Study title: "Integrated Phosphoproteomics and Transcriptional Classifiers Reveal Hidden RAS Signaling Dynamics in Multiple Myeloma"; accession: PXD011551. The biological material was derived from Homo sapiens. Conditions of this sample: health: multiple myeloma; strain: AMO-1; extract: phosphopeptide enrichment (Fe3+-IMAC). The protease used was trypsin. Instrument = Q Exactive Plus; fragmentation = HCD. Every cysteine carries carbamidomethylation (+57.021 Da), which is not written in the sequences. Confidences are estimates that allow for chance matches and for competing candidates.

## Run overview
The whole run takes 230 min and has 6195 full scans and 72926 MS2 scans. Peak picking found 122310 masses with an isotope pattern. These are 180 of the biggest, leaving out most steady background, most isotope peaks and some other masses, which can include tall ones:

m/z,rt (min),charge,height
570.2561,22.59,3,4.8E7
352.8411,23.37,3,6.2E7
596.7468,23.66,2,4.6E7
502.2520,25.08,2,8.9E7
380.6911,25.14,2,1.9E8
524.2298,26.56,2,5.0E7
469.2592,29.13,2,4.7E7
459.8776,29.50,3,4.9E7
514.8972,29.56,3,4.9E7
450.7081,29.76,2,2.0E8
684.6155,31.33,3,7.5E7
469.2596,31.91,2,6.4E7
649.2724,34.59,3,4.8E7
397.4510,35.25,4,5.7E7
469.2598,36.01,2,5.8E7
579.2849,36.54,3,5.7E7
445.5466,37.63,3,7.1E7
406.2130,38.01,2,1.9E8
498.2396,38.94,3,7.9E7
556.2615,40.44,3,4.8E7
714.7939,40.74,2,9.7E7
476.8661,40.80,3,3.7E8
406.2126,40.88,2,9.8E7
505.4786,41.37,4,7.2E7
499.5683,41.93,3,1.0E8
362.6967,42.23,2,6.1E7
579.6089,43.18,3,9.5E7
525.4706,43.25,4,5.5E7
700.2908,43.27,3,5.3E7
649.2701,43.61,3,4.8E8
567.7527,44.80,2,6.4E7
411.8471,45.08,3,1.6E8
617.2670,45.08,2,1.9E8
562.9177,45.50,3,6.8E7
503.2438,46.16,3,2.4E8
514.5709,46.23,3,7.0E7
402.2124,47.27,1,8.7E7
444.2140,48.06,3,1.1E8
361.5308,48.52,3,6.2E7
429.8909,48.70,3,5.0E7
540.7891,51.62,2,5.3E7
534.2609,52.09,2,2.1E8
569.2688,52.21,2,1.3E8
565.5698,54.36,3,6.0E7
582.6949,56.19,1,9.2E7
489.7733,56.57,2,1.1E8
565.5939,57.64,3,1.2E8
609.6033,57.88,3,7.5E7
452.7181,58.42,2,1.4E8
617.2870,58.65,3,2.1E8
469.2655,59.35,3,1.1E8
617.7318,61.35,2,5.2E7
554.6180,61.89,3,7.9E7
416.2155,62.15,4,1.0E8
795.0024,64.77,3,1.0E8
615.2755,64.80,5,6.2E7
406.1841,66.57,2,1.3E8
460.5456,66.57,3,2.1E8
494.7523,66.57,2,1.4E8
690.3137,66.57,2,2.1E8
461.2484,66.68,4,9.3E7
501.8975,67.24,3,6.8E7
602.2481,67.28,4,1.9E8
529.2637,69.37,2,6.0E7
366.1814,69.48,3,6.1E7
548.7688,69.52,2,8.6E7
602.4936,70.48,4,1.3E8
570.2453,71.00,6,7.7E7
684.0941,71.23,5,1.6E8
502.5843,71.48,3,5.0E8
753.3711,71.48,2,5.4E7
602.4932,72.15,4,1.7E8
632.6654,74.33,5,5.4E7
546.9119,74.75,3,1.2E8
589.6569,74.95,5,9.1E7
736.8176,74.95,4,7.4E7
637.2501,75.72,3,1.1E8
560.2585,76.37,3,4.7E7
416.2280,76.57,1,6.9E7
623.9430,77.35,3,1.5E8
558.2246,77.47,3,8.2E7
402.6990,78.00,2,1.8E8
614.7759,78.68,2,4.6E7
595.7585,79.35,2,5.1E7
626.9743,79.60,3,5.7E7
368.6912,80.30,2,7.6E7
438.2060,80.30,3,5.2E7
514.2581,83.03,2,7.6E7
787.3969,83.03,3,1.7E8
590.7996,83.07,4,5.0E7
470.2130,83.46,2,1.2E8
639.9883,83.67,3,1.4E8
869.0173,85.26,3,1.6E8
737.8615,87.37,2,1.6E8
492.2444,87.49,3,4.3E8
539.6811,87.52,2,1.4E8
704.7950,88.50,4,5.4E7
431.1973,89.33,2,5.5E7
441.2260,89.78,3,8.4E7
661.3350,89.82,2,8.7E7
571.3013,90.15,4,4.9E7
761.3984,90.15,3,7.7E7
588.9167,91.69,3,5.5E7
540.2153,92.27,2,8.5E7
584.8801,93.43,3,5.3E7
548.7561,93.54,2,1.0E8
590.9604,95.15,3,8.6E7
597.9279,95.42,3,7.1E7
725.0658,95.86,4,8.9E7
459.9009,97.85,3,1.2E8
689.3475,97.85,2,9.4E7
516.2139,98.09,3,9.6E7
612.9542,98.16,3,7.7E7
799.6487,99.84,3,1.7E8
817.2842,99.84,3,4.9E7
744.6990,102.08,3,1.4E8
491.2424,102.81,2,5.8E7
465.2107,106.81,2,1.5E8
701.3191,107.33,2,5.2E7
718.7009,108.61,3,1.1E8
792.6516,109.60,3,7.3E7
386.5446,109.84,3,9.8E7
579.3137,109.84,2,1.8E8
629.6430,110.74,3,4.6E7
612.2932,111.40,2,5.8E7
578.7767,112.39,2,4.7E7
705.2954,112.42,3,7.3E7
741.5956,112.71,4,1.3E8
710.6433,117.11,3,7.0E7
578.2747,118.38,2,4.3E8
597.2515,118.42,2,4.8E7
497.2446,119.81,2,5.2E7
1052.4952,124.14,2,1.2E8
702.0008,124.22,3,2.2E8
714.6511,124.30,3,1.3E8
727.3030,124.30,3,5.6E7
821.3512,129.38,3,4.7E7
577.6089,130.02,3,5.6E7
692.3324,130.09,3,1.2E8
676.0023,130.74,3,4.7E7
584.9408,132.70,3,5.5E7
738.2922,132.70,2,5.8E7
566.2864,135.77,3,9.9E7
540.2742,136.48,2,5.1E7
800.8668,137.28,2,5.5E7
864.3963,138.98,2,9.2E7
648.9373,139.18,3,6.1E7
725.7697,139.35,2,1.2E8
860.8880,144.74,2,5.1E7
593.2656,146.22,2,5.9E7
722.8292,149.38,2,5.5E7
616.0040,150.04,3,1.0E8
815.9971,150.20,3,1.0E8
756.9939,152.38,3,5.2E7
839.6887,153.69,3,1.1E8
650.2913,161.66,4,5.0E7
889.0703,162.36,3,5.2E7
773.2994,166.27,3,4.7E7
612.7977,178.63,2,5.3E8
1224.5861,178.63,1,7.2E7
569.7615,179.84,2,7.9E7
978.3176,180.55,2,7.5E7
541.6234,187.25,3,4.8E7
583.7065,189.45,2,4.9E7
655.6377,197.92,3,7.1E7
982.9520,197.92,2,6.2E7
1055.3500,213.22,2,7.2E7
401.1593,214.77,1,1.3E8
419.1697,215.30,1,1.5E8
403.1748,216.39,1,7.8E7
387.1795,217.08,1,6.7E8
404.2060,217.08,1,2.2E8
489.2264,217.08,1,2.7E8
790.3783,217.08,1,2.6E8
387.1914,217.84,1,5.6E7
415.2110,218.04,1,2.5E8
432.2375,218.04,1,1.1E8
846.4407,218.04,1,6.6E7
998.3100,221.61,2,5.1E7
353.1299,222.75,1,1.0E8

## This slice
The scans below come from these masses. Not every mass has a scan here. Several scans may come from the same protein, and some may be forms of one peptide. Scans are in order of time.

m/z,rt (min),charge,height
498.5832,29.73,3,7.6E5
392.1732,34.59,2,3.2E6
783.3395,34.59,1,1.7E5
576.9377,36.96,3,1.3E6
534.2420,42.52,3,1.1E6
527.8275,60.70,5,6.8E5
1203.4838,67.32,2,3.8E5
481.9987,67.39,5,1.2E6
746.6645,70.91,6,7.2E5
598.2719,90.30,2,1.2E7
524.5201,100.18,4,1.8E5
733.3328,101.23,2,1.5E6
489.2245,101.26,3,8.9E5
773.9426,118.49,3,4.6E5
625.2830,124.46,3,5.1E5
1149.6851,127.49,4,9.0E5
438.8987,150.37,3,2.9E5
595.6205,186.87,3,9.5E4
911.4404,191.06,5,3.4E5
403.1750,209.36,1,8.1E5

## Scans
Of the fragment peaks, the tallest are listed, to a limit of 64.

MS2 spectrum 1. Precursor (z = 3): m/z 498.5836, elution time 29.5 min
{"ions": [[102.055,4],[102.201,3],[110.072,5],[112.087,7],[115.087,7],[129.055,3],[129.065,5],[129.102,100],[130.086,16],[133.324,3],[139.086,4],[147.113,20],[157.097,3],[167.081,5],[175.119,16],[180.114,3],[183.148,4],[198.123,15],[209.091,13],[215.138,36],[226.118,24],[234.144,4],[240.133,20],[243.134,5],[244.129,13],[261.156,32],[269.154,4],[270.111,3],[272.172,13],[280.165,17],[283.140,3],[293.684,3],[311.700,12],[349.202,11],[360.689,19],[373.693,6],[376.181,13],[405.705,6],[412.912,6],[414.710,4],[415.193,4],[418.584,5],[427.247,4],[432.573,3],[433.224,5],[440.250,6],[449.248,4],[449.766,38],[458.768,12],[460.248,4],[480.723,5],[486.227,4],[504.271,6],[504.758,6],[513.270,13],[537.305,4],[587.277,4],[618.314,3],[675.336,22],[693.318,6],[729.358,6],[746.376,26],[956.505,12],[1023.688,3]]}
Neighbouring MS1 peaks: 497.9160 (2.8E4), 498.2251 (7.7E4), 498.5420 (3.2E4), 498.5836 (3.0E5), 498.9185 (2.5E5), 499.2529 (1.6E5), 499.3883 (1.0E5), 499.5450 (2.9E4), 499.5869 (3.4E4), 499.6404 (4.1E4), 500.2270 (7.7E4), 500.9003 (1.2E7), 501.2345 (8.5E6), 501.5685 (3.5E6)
Fragment annotation: 129.102 [y_1-18], 215.138 [a_2], 261.156 [y_2], 746.376 [y_7], 675.336 [y_6], 147.113 [y_1], 130.086 [y_1-17], 244.129 [y_2-17], 376.181 [y_3], 513.270 [y_10-98^2], 956.505 [y_9], 440.250 [b_4-98], 729.358 [y_7-17], 504.271 [y_4], 373.693 [y_7^2], 243.134 [b_2], 415.193 [int(GNKD)], 269.154 [b_5-98^2], 537.305 [b_5-98], 102.055 [immonium E], 618.314 [y_5]
Likeliest peptide: LEKS(+79.97)PLAGNKDNK (almost certain, 99%)
From: Lysine-specific demethylase PHF2 (PHF2, O75151)

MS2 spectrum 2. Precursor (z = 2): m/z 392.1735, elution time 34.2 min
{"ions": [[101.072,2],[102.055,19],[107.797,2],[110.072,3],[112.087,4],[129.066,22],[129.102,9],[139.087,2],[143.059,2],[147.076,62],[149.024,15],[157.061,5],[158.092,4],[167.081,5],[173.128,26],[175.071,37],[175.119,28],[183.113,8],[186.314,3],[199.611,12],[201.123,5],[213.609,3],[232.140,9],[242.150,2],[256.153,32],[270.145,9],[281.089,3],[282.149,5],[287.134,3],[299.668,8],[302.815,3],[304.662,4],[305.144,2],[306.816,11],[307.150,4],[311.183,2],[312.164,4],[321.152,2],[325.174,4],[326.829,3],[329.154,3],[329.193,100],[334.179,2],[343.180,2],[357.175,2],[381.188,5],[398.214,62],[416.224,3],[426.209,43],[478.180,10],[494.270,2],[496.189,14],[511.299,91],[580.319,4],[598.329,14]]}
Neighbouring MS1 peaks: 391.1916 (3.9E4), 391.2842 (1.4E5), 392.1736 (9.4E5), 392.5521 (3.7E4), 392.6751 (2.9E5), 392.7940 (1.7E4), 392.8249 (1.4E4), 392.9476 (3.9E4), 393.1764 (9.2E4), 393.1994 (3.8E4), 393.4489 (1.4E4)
Fragment annotation: 329.193 [y_3], 511.299 [y_5-98], 147.076 [a_2], 398.214 [y_4-98], 175.071 [b_2], 256.153 [y_5-98^2], 175.119 [y_1], 173.128 [int(SL-28)], 598.329 [y_6-98], 496.189 [y_4], 199.611 [y_4-98^2], 478.180 [y_4-18], 270.145 [b_3-18], 232.140 [y_2], 183.113 [int(SL-18)], 299.668 [y_6-98^2], 201.123 [int(SL)], 157.061 [b_2-18], 158.092 [y_1-17], 112.087 [immonium R-17], 312.164 [y_3-17], 281.089 [int(LS(+79.97))], 305.144 [y_5^2], 311.183 [y_3-18], 357.175 [b_4-98]
Likeliest peptide: SSLS(+79.97)PGR (almost certain, 99%)
From: Zinc finger BED domain-containing protein 6 (ZBED6, P86452) (or a close relative)

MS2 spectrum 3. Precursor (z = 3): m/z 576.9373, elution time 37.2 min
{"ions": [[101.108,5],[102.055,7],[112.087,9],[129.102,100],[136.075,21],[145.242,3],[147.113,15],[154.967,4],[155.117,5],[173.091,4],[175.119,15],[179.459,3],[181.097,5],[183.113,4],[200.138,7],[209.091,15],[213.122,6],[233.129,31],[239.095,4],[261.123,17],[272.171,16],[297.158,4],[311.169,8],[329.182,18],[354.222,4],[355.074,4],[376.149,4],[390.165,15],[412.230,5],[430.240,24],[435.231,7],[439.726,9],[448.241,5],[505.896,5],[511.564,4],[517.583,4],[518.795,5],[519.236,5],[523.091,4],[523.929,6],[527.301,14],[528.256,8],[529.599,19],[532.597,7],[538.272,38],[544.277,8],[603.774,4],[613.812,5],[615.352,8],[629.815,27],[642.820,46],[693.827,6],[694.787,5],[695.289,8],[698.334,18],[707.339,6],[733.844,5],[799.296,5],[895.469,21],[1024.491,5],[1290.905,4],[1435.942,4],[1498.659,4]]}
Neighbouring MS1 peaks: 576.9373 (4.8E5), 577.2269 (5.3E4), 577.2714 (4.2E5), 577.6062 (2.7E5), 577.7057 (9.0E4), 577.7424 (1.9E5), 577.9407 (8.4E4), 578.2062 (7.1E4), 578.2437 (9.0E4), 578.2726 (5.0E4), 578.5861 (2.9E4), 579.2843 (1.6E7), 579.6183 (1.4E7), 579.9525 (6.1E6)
Fragment annotation: 430.240 [y_4], 136.075 [immonium Y], 329.182 [b_3], 272.171 [y_2], 390.165 [int(EPY)], 175.119 [y_1], 112.087 [immonium R-17], 311.169 [b_3-18], 544.277 [p-98^3], 615.352 [y_6], 200.138 [b_2], 102.055 [immonium E], 101.108 [a_1], 412.230 [y_4-18], 183.113 [b_2-17]
Likeliest peptide: KAEPYET(+79.97)SQGKGTPR (less likely, 35%); else KAEPYETS(+79.97)QGKGTPR (less likely, 35%); else KAEPY(+79.97)ETSQGKGTPR (less likely, 25%)
From: Serine/threonine-protein kinase tousled-like 2 (TLK2, Q86UE8)

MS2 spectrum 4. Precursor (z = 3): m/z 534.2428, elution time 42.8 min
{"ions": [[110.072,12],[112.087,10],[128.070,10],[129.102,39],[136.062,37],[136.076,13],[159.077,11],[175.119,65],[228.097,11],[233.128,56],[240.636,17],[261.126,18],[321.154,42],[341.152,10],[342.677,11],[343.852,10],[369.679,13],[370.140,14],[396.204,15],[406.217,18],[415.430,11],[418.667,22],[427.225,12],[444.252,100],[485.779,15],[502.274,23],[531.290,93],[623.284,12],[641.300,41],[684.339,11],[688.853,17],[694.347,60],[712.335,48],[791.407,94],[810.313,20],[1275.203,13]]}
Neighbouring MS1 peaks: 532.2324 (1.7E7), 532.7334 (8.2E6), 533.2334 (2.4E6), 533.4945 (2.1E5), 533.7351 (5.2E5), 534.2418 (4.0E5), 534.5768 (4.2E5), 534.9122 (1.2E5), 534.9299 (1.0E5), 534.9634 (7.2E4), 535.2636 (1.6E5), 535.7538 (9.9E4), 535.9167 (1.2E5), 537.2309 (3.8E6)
Fragment annotation: 444.252 [y_4], 791.407 [y_7], 531.290 [y_5], 175.119 [y_1], 694.347 [y_6], 712.335 [b_7-98], 321.154 [b_6-98^2], 641.300 [b_6-98], 810.313 [b_7], 396.204 [y_7^2], 370.140 [b_6^2], 136.076 [immonium Y], 427.225 [y_4-17], 112.087 [immonium R-17]
Likeliest peptide: RKGS(+79.97)DDAPYSPTAR (highly likely, 90%)
From: Lysine-specific demethylase PHF2 (PHF2, O75151)

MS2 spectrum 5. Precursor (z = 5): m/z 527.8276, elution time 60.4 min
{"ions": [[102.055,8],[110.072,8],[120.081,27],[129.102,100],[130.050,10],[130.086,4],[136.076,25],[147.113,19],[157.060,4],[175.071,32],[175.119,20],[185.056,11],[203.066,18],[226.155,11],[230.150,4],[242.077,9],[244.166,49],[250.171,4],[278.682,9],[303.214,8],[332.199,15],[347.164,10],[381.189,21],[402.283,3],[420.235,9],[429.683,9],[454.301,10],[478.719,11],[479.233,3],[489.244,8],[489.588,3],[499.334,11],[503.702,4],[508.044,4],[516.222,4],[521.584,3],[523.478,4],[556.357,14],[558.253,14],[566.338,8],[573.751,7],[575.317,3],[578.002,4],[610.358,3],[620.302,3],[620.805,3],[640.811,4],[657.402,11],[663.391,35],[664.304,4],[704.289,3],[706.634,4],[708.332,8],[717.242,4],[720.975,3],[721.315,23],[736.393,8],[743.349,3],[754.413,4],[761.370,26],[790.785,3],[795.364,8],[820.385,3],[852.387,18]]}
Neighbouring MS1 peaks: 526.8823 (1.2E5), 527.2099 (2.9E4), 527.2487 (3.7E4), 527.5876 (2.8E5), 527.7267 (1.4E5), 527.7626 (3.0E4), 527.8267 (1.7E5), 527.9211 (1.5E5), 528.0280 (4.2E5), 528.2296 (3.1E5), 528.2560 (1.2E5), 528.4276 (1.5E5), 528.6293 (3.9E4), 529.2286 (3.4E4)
Fragment annotation: 120.081 [immonium F], 175.119 [y_1], 556.357 [y_5], 657.402 [y_6], 499.334 [y_4], 278.682 [y_5^2], 110.072 [immonium H], 303.214 [y_2], 102.055 [immonium E], 250.171 [y_4^2], 230.150 [b_2], 402.283 [y_3]
Likeliest peptide: TKFAS(+79.97)DDEHDEHDENGATGPVKR (more likely than not, 80%); else TKFASDDEHDEHDENGAT(+79.97)GPVKR (less likely, 5%)
From: Lupus La protein (SSB, P05455)

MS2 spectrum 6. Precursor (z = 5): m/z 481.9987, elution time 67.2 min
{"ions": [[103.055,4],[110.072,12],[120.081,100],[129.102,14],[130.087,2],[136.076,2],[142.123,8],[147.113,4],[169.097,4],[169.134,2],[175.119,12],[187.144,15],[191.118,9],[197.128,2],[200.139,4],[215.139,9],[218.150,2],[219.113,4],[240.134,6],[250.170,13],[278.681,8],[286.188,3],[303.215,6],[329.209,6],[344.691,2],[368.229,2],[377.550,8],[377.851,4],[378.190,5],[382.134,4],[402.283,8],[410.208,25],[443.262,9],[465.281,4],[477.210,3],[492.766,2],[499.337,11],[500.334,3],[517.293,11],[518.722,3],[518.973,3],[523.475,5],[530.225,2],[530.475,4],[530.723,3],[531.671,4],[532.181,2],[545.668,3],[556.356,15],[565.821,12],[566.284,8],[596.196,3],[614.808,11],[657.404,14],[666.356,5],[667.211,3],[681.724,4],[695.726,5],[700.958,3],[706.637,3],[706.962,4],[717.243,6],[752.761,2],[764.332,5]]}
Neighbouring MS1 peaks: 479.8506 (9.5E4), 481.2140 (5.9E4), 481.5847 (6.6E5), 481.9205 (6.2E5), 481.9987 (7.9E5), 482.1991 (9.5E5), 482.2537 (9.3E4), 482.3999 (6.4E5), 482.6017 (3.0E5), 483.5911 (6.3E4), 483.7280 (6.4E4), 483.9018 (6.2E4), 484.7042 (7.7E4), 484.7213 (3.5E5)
Fragment annotation: 120.081 [immonium F], 556.356 [y_5], 657.404 [y_6], 250.170 [y_4^2], 110.072 [immonium H], 175.119 [y_1], 499.337 [y_4], 191.118 [a_2], 402.283 [y_3], 278.681 [y_5^2], 329.209 [y_6^2], 303.215 [y_2], 219.113 [b_2], 382.134 [int(DEH)], 286.188 [y_2-17], 197.128 [int(PV)], 169.134 [int(PV-28)]
Likeliest peptide: FAS(+79.97)DDEHDEHDENGATGPVKR (highly likely, 90%)
From: Lupus La protein (SSB, P05455)

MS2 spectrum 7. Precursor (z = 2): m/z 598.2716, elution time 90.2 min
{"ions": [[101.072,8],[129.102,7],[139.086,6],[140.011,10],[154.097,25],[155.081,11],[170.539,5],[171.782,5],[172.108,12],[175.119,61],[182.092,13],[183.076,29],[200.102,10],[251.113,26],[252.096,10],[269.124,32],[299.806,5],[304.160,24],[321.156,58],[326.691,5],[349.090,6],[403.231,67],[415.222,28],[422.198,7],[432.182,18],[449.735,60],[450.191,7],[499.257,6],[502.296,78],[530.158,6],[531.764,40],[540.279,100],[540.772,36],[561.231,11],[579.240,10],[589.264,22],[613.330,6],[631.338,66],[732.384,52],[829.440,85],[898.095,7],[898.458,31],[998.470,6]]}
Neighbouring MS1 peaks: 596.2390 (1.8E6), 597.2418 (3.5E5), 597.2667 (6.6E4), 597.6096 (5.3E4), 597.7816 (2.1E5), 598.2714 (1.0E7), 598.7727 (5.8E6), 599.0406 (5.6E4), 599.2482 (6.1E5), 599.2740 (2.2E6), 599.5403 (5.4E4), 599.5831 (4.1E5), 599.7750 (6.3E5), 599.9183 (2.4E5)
Fragment annotation: 829.440 [y_7], 502.296 [y_4], 403.231 [y_3], 631.338 [y_5], 175.119 [y_1], 449.735 [y_8-98^2], 732.384 [y_6], 269.124 [b_3-98], 898.458 [y_8-98], 183.076 [b_2-17], 415.222 [y_7^2], 304.160 [y_2], 589.264 [p-18^2], 182.092 [b_2-18], 172.108 [a_2], 200.102 [b_2], 101.072 [a_1], 349.090 [b_3-18], 613.330 [y_5-18]
Likeliest peptide: QAS(+79.97)PTEVVER (almost certain, 99%)
From: Pumilio homolog 2 (PUM2, Q8TB72)

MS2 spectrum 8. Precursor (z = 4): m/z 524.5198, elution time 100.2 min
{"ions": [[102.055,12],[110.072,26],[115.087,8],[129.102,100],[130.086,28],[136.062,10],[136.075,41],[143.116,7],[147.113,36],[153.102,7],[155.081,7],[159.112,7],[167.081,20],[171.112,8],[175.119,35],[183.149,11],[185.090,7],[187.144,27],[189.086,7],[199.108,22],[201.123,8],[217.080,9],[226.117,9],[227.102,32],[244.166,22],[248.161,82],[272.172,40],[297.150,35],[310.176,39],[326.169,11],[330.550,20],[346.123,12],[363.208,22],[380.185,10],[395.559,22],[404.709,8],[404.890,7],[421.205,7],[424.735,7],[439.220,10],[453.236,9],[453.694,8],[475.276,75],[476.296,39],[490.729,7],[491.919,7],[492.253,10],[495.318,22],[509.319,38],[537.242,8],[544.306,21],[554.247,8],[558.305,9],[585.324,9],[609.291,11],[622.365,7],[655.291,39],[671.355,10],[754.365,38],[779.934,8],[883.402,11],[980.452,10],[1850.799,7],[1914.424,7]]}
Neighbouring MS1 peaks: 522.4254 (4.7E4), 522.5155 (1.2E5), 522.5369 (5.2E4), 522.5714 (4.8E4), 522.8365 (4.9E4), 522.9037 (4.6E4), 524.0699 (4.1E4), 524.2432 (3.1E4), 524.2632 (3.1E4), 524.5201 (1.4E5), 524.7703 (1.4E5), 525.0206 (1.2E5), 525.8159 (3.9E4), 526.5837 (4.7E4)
Fragment annotation: 129.102 [y_1-18], 248.161 [b_4-98^2], 136.075 [immonium Y], 655.291 [y_5], 310.176 [y_2], 509.319 [b_9-98^2], 754.365 [y_6], 147.113 [y_1], 297.150 [b_4^2], 227.102 [int(PE)], 130.086 [y_1-17], 495.318 [b_4-98], 199.108 [int(PE-28)], 167.081 [int(PS-18)], 102.055 [immonium E], 346.123 [int(TDE)], 326.169 [int(PEV)], 883.402 [y_7], 609.291 [y_15^3], 980.452 [y_8], 380.185 [b_6-18^2], 439.220 [y_3], 671.355 [b_11^2], 558.305 [b_9^2], 217.080 [int(TD)], 453.236 [b_7^2], 201.123 [int(VT)], 779.934 [b_14-98^2], 554.247 [y_4], 490.729 [y_8^2], 622.365 [b_11-98^2], 404.890 [b_10^3], 189.086 [int(TD-28)], 185.090 [int(PS)], 421.205 [y_3-18]
Likeliest peptide: IRRS(+79.97)PSKPLPEVTDEYK (almost certain, 99%)
From: Lupus La protein (SSB, P05455)

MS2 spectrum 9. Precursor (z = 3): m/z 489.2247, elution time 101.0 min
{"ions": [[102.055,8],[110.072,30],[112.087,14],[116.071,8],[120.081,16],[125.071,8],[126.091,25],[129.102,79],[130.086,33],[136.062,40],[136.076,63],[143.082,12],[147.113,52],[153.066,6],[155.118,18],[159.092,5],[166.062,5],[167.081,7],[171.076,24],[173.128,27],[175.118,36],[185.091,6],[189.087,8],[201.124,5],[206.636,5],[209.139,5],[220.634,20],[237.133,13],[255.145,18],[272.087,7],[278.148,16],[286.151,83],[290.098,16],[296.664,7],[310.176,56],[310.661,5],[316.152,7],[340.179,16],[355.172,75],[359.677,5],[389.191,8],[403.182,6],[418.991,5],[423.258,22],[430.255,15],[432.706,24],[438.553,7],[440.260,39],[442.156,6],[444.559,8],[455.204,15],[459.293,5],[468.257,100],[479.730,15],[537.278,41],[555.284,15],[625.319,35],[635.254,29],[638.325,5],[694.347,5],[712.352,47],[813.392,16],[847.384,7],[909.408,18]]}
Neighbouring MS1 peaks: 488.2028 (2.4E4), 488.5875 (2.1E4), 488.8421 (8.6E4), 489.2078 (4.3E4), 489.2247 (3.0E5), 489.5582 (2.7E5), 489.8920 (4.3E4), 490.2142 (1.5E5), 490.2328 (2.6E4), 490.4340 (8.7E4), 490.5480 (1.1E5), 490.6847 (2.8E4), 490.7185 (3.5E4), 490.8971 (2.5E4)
Fragment annotation: 468.257 [b_4-98], 286.151 [b_2], 129.102 [y_1-18], 355.172 [b_3-98], 136.076 [immonium Y], 310.176 [y_2], 147.113 [y_1], 712.352 [y_6], 625.319 [y_5], 130.086 [y_1-17], 635.254 [b_5-18], 173.128 [int(LS-28)], 171.076 [int(ST-18)], 423.258 [y_3], 290.098 [int(SSD)], 813.392 [y_7], 278.148 [b_5-98^2], 555.284 [b_5-98], 112.087 [immonium R-17], 102.055 [immonium E], 189.087 [int(ST)], 316.152 [int(SDL)], 272.087 [int(SSD-18)], 403.182 [int(SSDL)], 694.347 [y_6-18], 201.124 [int(LS)]
Likeliest peptide: RES(+79.97)LSTSSDLYK (almost certain, 98%)
From: Pumilio homolog 2 (PUM2, Q8TB72)

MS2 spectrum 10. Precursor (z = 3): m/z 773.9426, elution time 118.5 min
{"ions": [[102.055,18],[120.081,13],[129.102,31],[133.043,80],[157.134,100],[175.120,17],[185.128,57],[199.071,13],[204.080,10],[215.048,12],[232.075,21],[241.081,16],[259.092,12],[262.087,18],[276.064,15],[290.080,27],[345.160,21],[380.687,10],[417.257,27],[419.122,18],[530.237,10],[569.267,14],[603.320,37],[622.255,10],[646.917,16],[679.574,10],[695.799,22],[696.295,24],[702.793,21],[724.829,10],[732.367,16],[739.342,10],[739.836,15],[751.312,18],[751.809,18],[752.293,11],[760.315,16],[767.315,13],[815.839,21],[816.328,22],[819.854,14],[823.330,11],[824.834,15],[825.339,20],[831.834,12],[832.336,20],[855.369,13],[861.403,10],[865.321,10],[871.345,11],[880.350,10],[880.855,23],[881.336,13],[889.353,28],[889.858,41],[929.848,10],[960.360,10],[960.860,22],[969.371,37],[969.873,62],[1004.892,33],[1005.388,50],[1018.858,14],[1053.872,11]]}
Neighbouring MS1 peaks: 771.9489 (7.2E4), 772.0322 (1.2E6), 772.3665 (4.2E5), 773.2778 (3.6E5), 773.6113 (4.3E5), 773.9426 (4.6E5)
Fragment annotation: 880.855 [y_14-98^2], 102.055 [immonium E], 175.120 [y_1], 929.848 [y_14^2], 865.321 [y_6-18]
Likeliest peptide: GMGDTYSEVSENS(+79.97)ES(+79.97)WEPR (less likely, 25%); else GMGDTYSEVS(+79.97)ENSES(+79.97)WEPR (less likely, 20%); else GMGDTYS(+79.97)EVSENSES(+79.97)WEPR (less likely, 5%)
From: Zinc fingers and homeoboxes protein 3 (ZHX3, Q9H4I2), if the peptide is right

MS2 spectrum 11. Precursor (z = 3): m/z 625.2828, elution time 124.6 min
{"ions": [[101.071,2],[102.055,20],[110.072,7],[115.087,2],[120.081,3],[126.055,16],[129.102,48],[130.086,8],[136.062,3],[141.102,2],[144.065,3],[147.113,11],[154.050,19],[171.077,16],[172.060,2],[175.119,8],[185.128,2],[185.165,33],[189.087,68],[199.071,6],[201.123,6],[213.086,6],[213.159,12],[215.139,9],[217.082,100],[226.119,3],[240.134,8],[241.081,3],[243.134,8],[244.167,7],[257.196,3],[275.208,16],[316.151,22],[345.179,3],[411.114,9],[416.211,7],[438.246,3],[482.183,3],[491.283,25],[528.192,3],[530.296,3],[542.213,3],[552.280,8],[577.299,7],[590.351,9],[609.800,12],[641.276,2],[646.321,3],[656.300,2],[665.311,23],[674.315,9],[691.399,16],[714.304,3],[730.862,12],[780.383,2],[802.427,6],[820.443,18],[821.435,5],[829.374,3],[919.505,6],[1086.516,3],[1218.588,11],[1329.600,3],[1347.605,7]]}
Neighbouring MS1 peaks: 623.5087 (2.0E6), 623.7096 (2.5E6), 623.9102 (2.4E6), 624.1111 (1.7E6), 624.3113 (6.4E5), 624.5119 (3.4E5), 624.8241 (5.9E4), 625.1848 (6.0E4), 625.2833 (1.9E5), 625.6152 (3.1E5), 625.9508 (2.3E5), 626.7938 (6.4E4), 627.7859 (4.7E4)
Fragment annotation: 217.082 [b_2], 189.087 [a_2], 129.102 [y_1-18], 185.165 [int(VI-28)], 491.283 [y_4], 316.151 [b_3], 102.055 [immonium E], 820.443 [y_7], 691.399 [y_6], 275.208 [y_2], 730.862 [y_13-98^2], 609.800 [y_11-98^2], 213.159 [int(VI)], 1218.588 [y_11-98], 147.113 [y_1], 590.351 [y_5], 215.139 [int(IE-28)], 674.315 [y_12-98^2], 130.086 [y_1-17], 243.134 [int(IE)], 552.280 [y_10-98^2], 199.071 [b_2-18], 201.123 [int(TV)], 919.505 [y_8], 802.427 [y_7-18], 257.196 [y_2-18], 345.179 [int(SEK)], 714.304 [y_12-18^2]
Likeliest peptide: SEVIEDS(+79.97)DVETVSEKK (almost certain, 99%)
From: N-acetyltransferase ESCO2 (ESCO2, Q56NI9)

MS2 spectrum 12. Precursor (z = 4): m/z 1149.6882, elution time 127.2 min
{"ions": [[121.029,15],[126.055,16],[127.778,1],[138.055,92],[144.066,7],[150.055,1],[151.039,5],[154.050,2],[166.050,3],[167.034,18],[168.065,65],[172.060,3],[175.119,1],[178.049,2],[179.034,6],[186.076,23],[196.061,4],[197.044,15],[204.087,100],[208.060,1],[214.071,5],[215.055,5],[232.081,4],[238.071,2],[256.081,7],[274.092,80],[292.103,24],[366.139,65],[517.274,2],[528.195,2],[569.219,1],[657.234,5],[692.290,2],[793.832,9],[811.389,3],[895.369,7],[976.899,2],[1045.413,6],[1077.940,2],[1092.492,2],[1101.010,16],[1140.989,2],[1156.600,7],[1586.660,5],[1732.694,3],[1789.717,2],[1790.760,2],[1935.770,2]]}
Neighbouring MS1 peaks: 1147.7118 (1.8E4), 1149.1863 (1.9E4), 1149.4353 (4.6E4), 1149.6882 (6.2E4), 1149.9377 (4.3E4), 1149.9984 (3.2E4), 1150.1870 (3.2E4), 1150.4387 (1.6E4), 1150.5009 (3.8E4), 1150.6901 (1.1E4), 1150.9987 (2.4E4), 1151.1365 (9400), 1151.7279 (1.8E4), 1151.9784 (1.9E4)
Fragment annotation: -
Likeliest peptide: not identified

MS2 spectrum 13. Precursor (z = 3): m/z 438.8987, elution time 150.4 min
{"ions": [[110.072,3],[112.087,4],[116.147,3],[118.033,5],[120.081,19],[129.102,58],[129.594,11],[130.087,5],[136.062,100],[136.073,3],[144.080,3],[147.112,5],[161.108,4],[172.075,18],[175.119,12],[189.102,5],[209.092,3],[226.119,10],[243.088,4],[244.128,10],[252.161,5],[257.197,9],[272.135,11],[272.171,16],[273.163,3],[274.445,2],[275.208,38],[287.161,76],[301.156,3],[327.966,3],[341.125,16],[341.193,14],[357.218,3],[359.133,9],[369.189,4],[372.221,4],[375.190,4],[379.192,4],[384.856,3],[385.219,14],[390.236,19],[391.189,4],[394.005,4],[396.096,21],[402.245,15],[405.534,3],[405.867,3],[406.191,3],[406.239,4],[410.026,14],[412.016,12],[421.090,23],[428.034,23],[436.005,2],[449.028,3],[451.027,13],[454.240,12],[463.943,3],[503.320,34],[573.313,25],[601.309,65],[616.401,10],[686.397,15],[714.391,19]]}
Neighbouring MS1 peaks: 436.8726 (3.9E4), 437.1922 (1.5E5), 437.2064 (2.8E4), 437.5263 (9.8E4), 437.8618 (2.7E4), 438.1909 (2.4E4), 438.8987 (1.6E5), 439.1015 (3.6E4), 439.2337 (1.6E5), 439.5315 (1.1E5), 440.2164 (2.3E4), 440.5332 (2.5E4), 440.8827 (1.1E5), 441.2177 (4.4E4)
Fragment annotation: 601.309 [b_5-98], 129.102 [y_1-18], 275.208 [y_2], 503.320 [y_4], 714.391 [b_6-98], 120.081 [immonium F], 390.236 [y_3], 385.219 [b_3], 454.240 [b_4-98], 272.135 [b_2], 129.594 [y_2-17^2], 616.401 [y_5], 257.197 [y_2-18], 252.161 [y_4^2], 147.112 [y_1], 130.087 [y_1-17], 112.087 [immonium R-17], 406.239 [p-98^3], 372.221 [y_3-18], 301.156 [b_5-98^2]
Likeliest peptide: RDLS(+79.97)FLLDKK (almost certain, 99%)
From: Lysine-specific demethylase PHF2 (PHF2, O75151)

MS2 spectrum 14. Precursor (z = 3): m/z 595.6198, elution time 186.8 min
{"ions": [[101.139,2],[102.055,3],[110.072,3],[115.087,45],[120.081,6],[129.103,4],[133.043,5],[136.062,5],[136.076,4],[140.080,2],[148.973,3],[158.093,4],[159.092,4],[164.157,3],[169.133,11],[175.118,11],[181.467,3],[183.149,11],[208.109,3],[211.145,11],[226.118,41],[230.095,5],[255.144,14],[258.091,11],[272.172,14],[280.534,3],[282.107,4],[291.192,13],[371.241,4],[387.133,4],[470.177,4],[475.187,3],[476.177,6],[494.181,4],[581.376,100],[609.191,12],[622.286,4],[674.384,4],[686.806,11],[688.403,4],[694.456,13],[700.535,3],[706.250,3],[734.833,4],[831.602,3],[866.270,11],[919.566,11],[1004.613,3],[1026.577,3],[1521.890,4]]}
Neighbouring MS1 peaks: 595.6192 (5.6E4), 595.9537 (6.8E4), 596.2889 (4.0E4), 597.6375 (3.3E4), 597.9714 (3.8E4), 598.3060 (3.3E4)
Fragment annotation: 581.376 [y_5], 226.118 [int(PQ)], 255.144 [y_2-17], 272.172 [y_2], 291.192 [y_5^2], 694.456 [y_6], 609.191 [b_5], 175.118 [y_1], 211.145 [int(LP)], 258.091 [int(PC)], 183.149 [int(LP-28)], 919.566 [y_8], 866.270 [b_7], 230.095 [int(PC-28)], 133.043 [immonium C(cam)], 371.241 [y_3], 158.093 [y_1-17], 706.250 [b_6]
Likeliest peptide: QTS(+79.97)PDPCPQLPLVPR (more likely than not, 70%); else QT(+79.97)SPDPCPQLPLVPR (less likely, 30%)
From: Endoribonuclease ZC3H12A (ZC3H12A, Q5D1E8)

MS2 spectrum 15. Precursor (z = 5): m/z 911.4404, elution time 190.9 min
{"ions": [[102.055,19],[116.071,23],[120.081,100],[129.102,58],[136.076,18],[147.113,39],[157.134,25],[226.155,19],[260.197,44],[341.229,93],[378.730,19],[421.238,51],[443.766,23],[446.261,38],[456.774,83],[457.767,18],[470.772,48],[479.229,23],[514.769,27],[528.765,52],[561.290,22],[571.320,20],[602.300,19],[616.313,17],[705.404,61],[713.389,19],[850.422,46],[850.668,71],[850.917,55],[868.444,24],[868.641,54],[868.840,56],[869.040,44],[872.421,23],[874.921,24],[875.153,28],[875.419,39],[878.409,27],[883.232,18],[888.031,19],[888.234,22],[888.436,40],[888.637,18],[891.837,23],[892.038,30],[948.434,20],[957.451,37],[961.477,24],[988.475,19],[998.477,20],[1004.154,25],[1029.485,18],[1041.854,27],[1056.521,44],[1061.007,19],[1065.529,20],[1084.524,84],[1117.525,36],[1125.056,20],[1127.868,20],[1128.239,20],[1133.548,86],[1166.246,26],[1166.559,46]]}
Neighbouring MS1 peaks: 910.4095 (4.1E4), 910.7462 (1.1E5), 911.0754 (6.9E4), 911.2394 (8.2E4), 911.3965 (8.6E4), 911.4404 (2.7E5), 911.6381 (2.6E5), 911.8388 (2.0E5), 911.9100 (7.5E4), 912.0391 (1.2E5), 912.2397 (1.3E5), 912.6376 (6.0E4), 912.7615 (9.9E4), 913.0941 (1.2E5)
Fragment annotation: 120.081 [immonium F], 341.229 [b_3], 705.404 [b_7-98], 129.102 [y_1-18], 528.765 [b_10^2], 260.197 [y_2], 1056.521 [b_10], 147.113 [y_1], 446.261 [y_4], 957.451 [b_9], 157.134 [a_2], 479.229 [b_9^2], 561.290 [y_5], 948.434 [y_16-98^2], 1125.056 [y_19-98^2], 1061.007 [y_18-98^2], 602.300 [b_11^2], 102.055 [immonium E], 136.076 [immonium Y]
Likeliest peptide: ALRPPTS(+79.97)PGVFGALQNFKEDKPKPVRDEYEYVS(+79.97)DDGELK isolated at M+1 (more likely than not, 75%); else ALRPPT(+79.97)SPGVFGALQNFKEDKPKPVRDEYEYVS(+79.97)DDGELK isolated at M+1 (less likely, 15%)
From: Lysine-specific demethylase PHF2 (PHF2, O75151)

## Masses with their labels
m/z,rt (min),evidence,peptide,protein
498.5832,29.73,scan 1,LEKS(+79.97)PLAGNKDNK,PHF2
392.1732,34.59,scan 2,SSLS(+79.97)PGR,ZBED6 (or a close relative)
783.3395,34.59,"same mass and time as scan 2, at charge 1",SSLS(+79.97)PGR,ZBED6 (or a close relative)
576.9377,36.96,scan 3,KAEPYET(+79.97)SQGKGTPR (site uncertain),TLK2
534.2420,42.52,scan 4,RKGS(+79.97)DDAPYSPTAR,PHF2
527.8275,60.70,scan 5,TKFAS(+79.97)DDEHDEHDENGATGPVKR (site uncertain),SSB
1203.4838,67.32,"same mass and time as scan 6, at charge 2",FAS(+79.97)DDEHDEHDENGATGPVKR,SSB
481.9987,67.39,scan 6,FAS(+79.97)DDEHDEHDENGATGPVKR,SSB
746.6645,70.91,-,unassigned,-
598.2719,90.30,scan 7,QAS(+79.97)PTEVVER,PUM2
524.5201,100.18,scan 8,IRRS(+79.97)PSKPLPEVTDEYK,SSB
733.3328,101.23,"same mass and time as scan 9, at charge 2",RES(+79.97)LSTSSDLYK,PUM2
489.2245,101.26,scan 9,RES(+79.97)LSTSSDLYK,PUM2
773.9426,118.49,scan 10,GMGDTYSEVSENS(+79.97)ES(+79.97)WEPR (only a guess),"ZHX3, if the peptide is right"
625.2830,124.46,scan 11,SEVIEDS(+79.97)DVETVSEKK,ESCO2
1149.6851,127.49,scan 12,unassigned,-
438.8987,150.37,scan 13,RDLS(+79.97)FLLDKK,PHF2
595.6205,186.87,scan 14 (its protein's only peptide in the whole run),QTS(+79.97)PDPCPQLPLVPR (site uncertain),ZC3H12A (rests on one peptide)
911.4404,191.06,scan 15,ALRPPTS(+79.97)PGVFGALQNFKEDKPKPVRDEYEYVS(+79.97)DDGELK isolated at M+1 (site uncertain),PHF2
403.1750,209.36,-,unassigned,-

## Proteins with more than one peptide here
- Scans 1, 4, 13 and 15: 4 peptides of Lysine-specific demethylase PHF2 (PHF2, O75151). These scans cover residues 622-634, 649-687, 702-711 and 896-909 of its 1096 residues.
- Scans 5, 6 and 8: 3 peptides of Lupus La protein (SSB, P05455). These scans cover residues 89-105 and 362-384 of its 408 residues.
- Scans 7 and 9: 2 peptides of Pumilio homolog 2 (PUM2, Q8TB72). These scans cover residues 180-189 and 585-596 of its 1066 residues.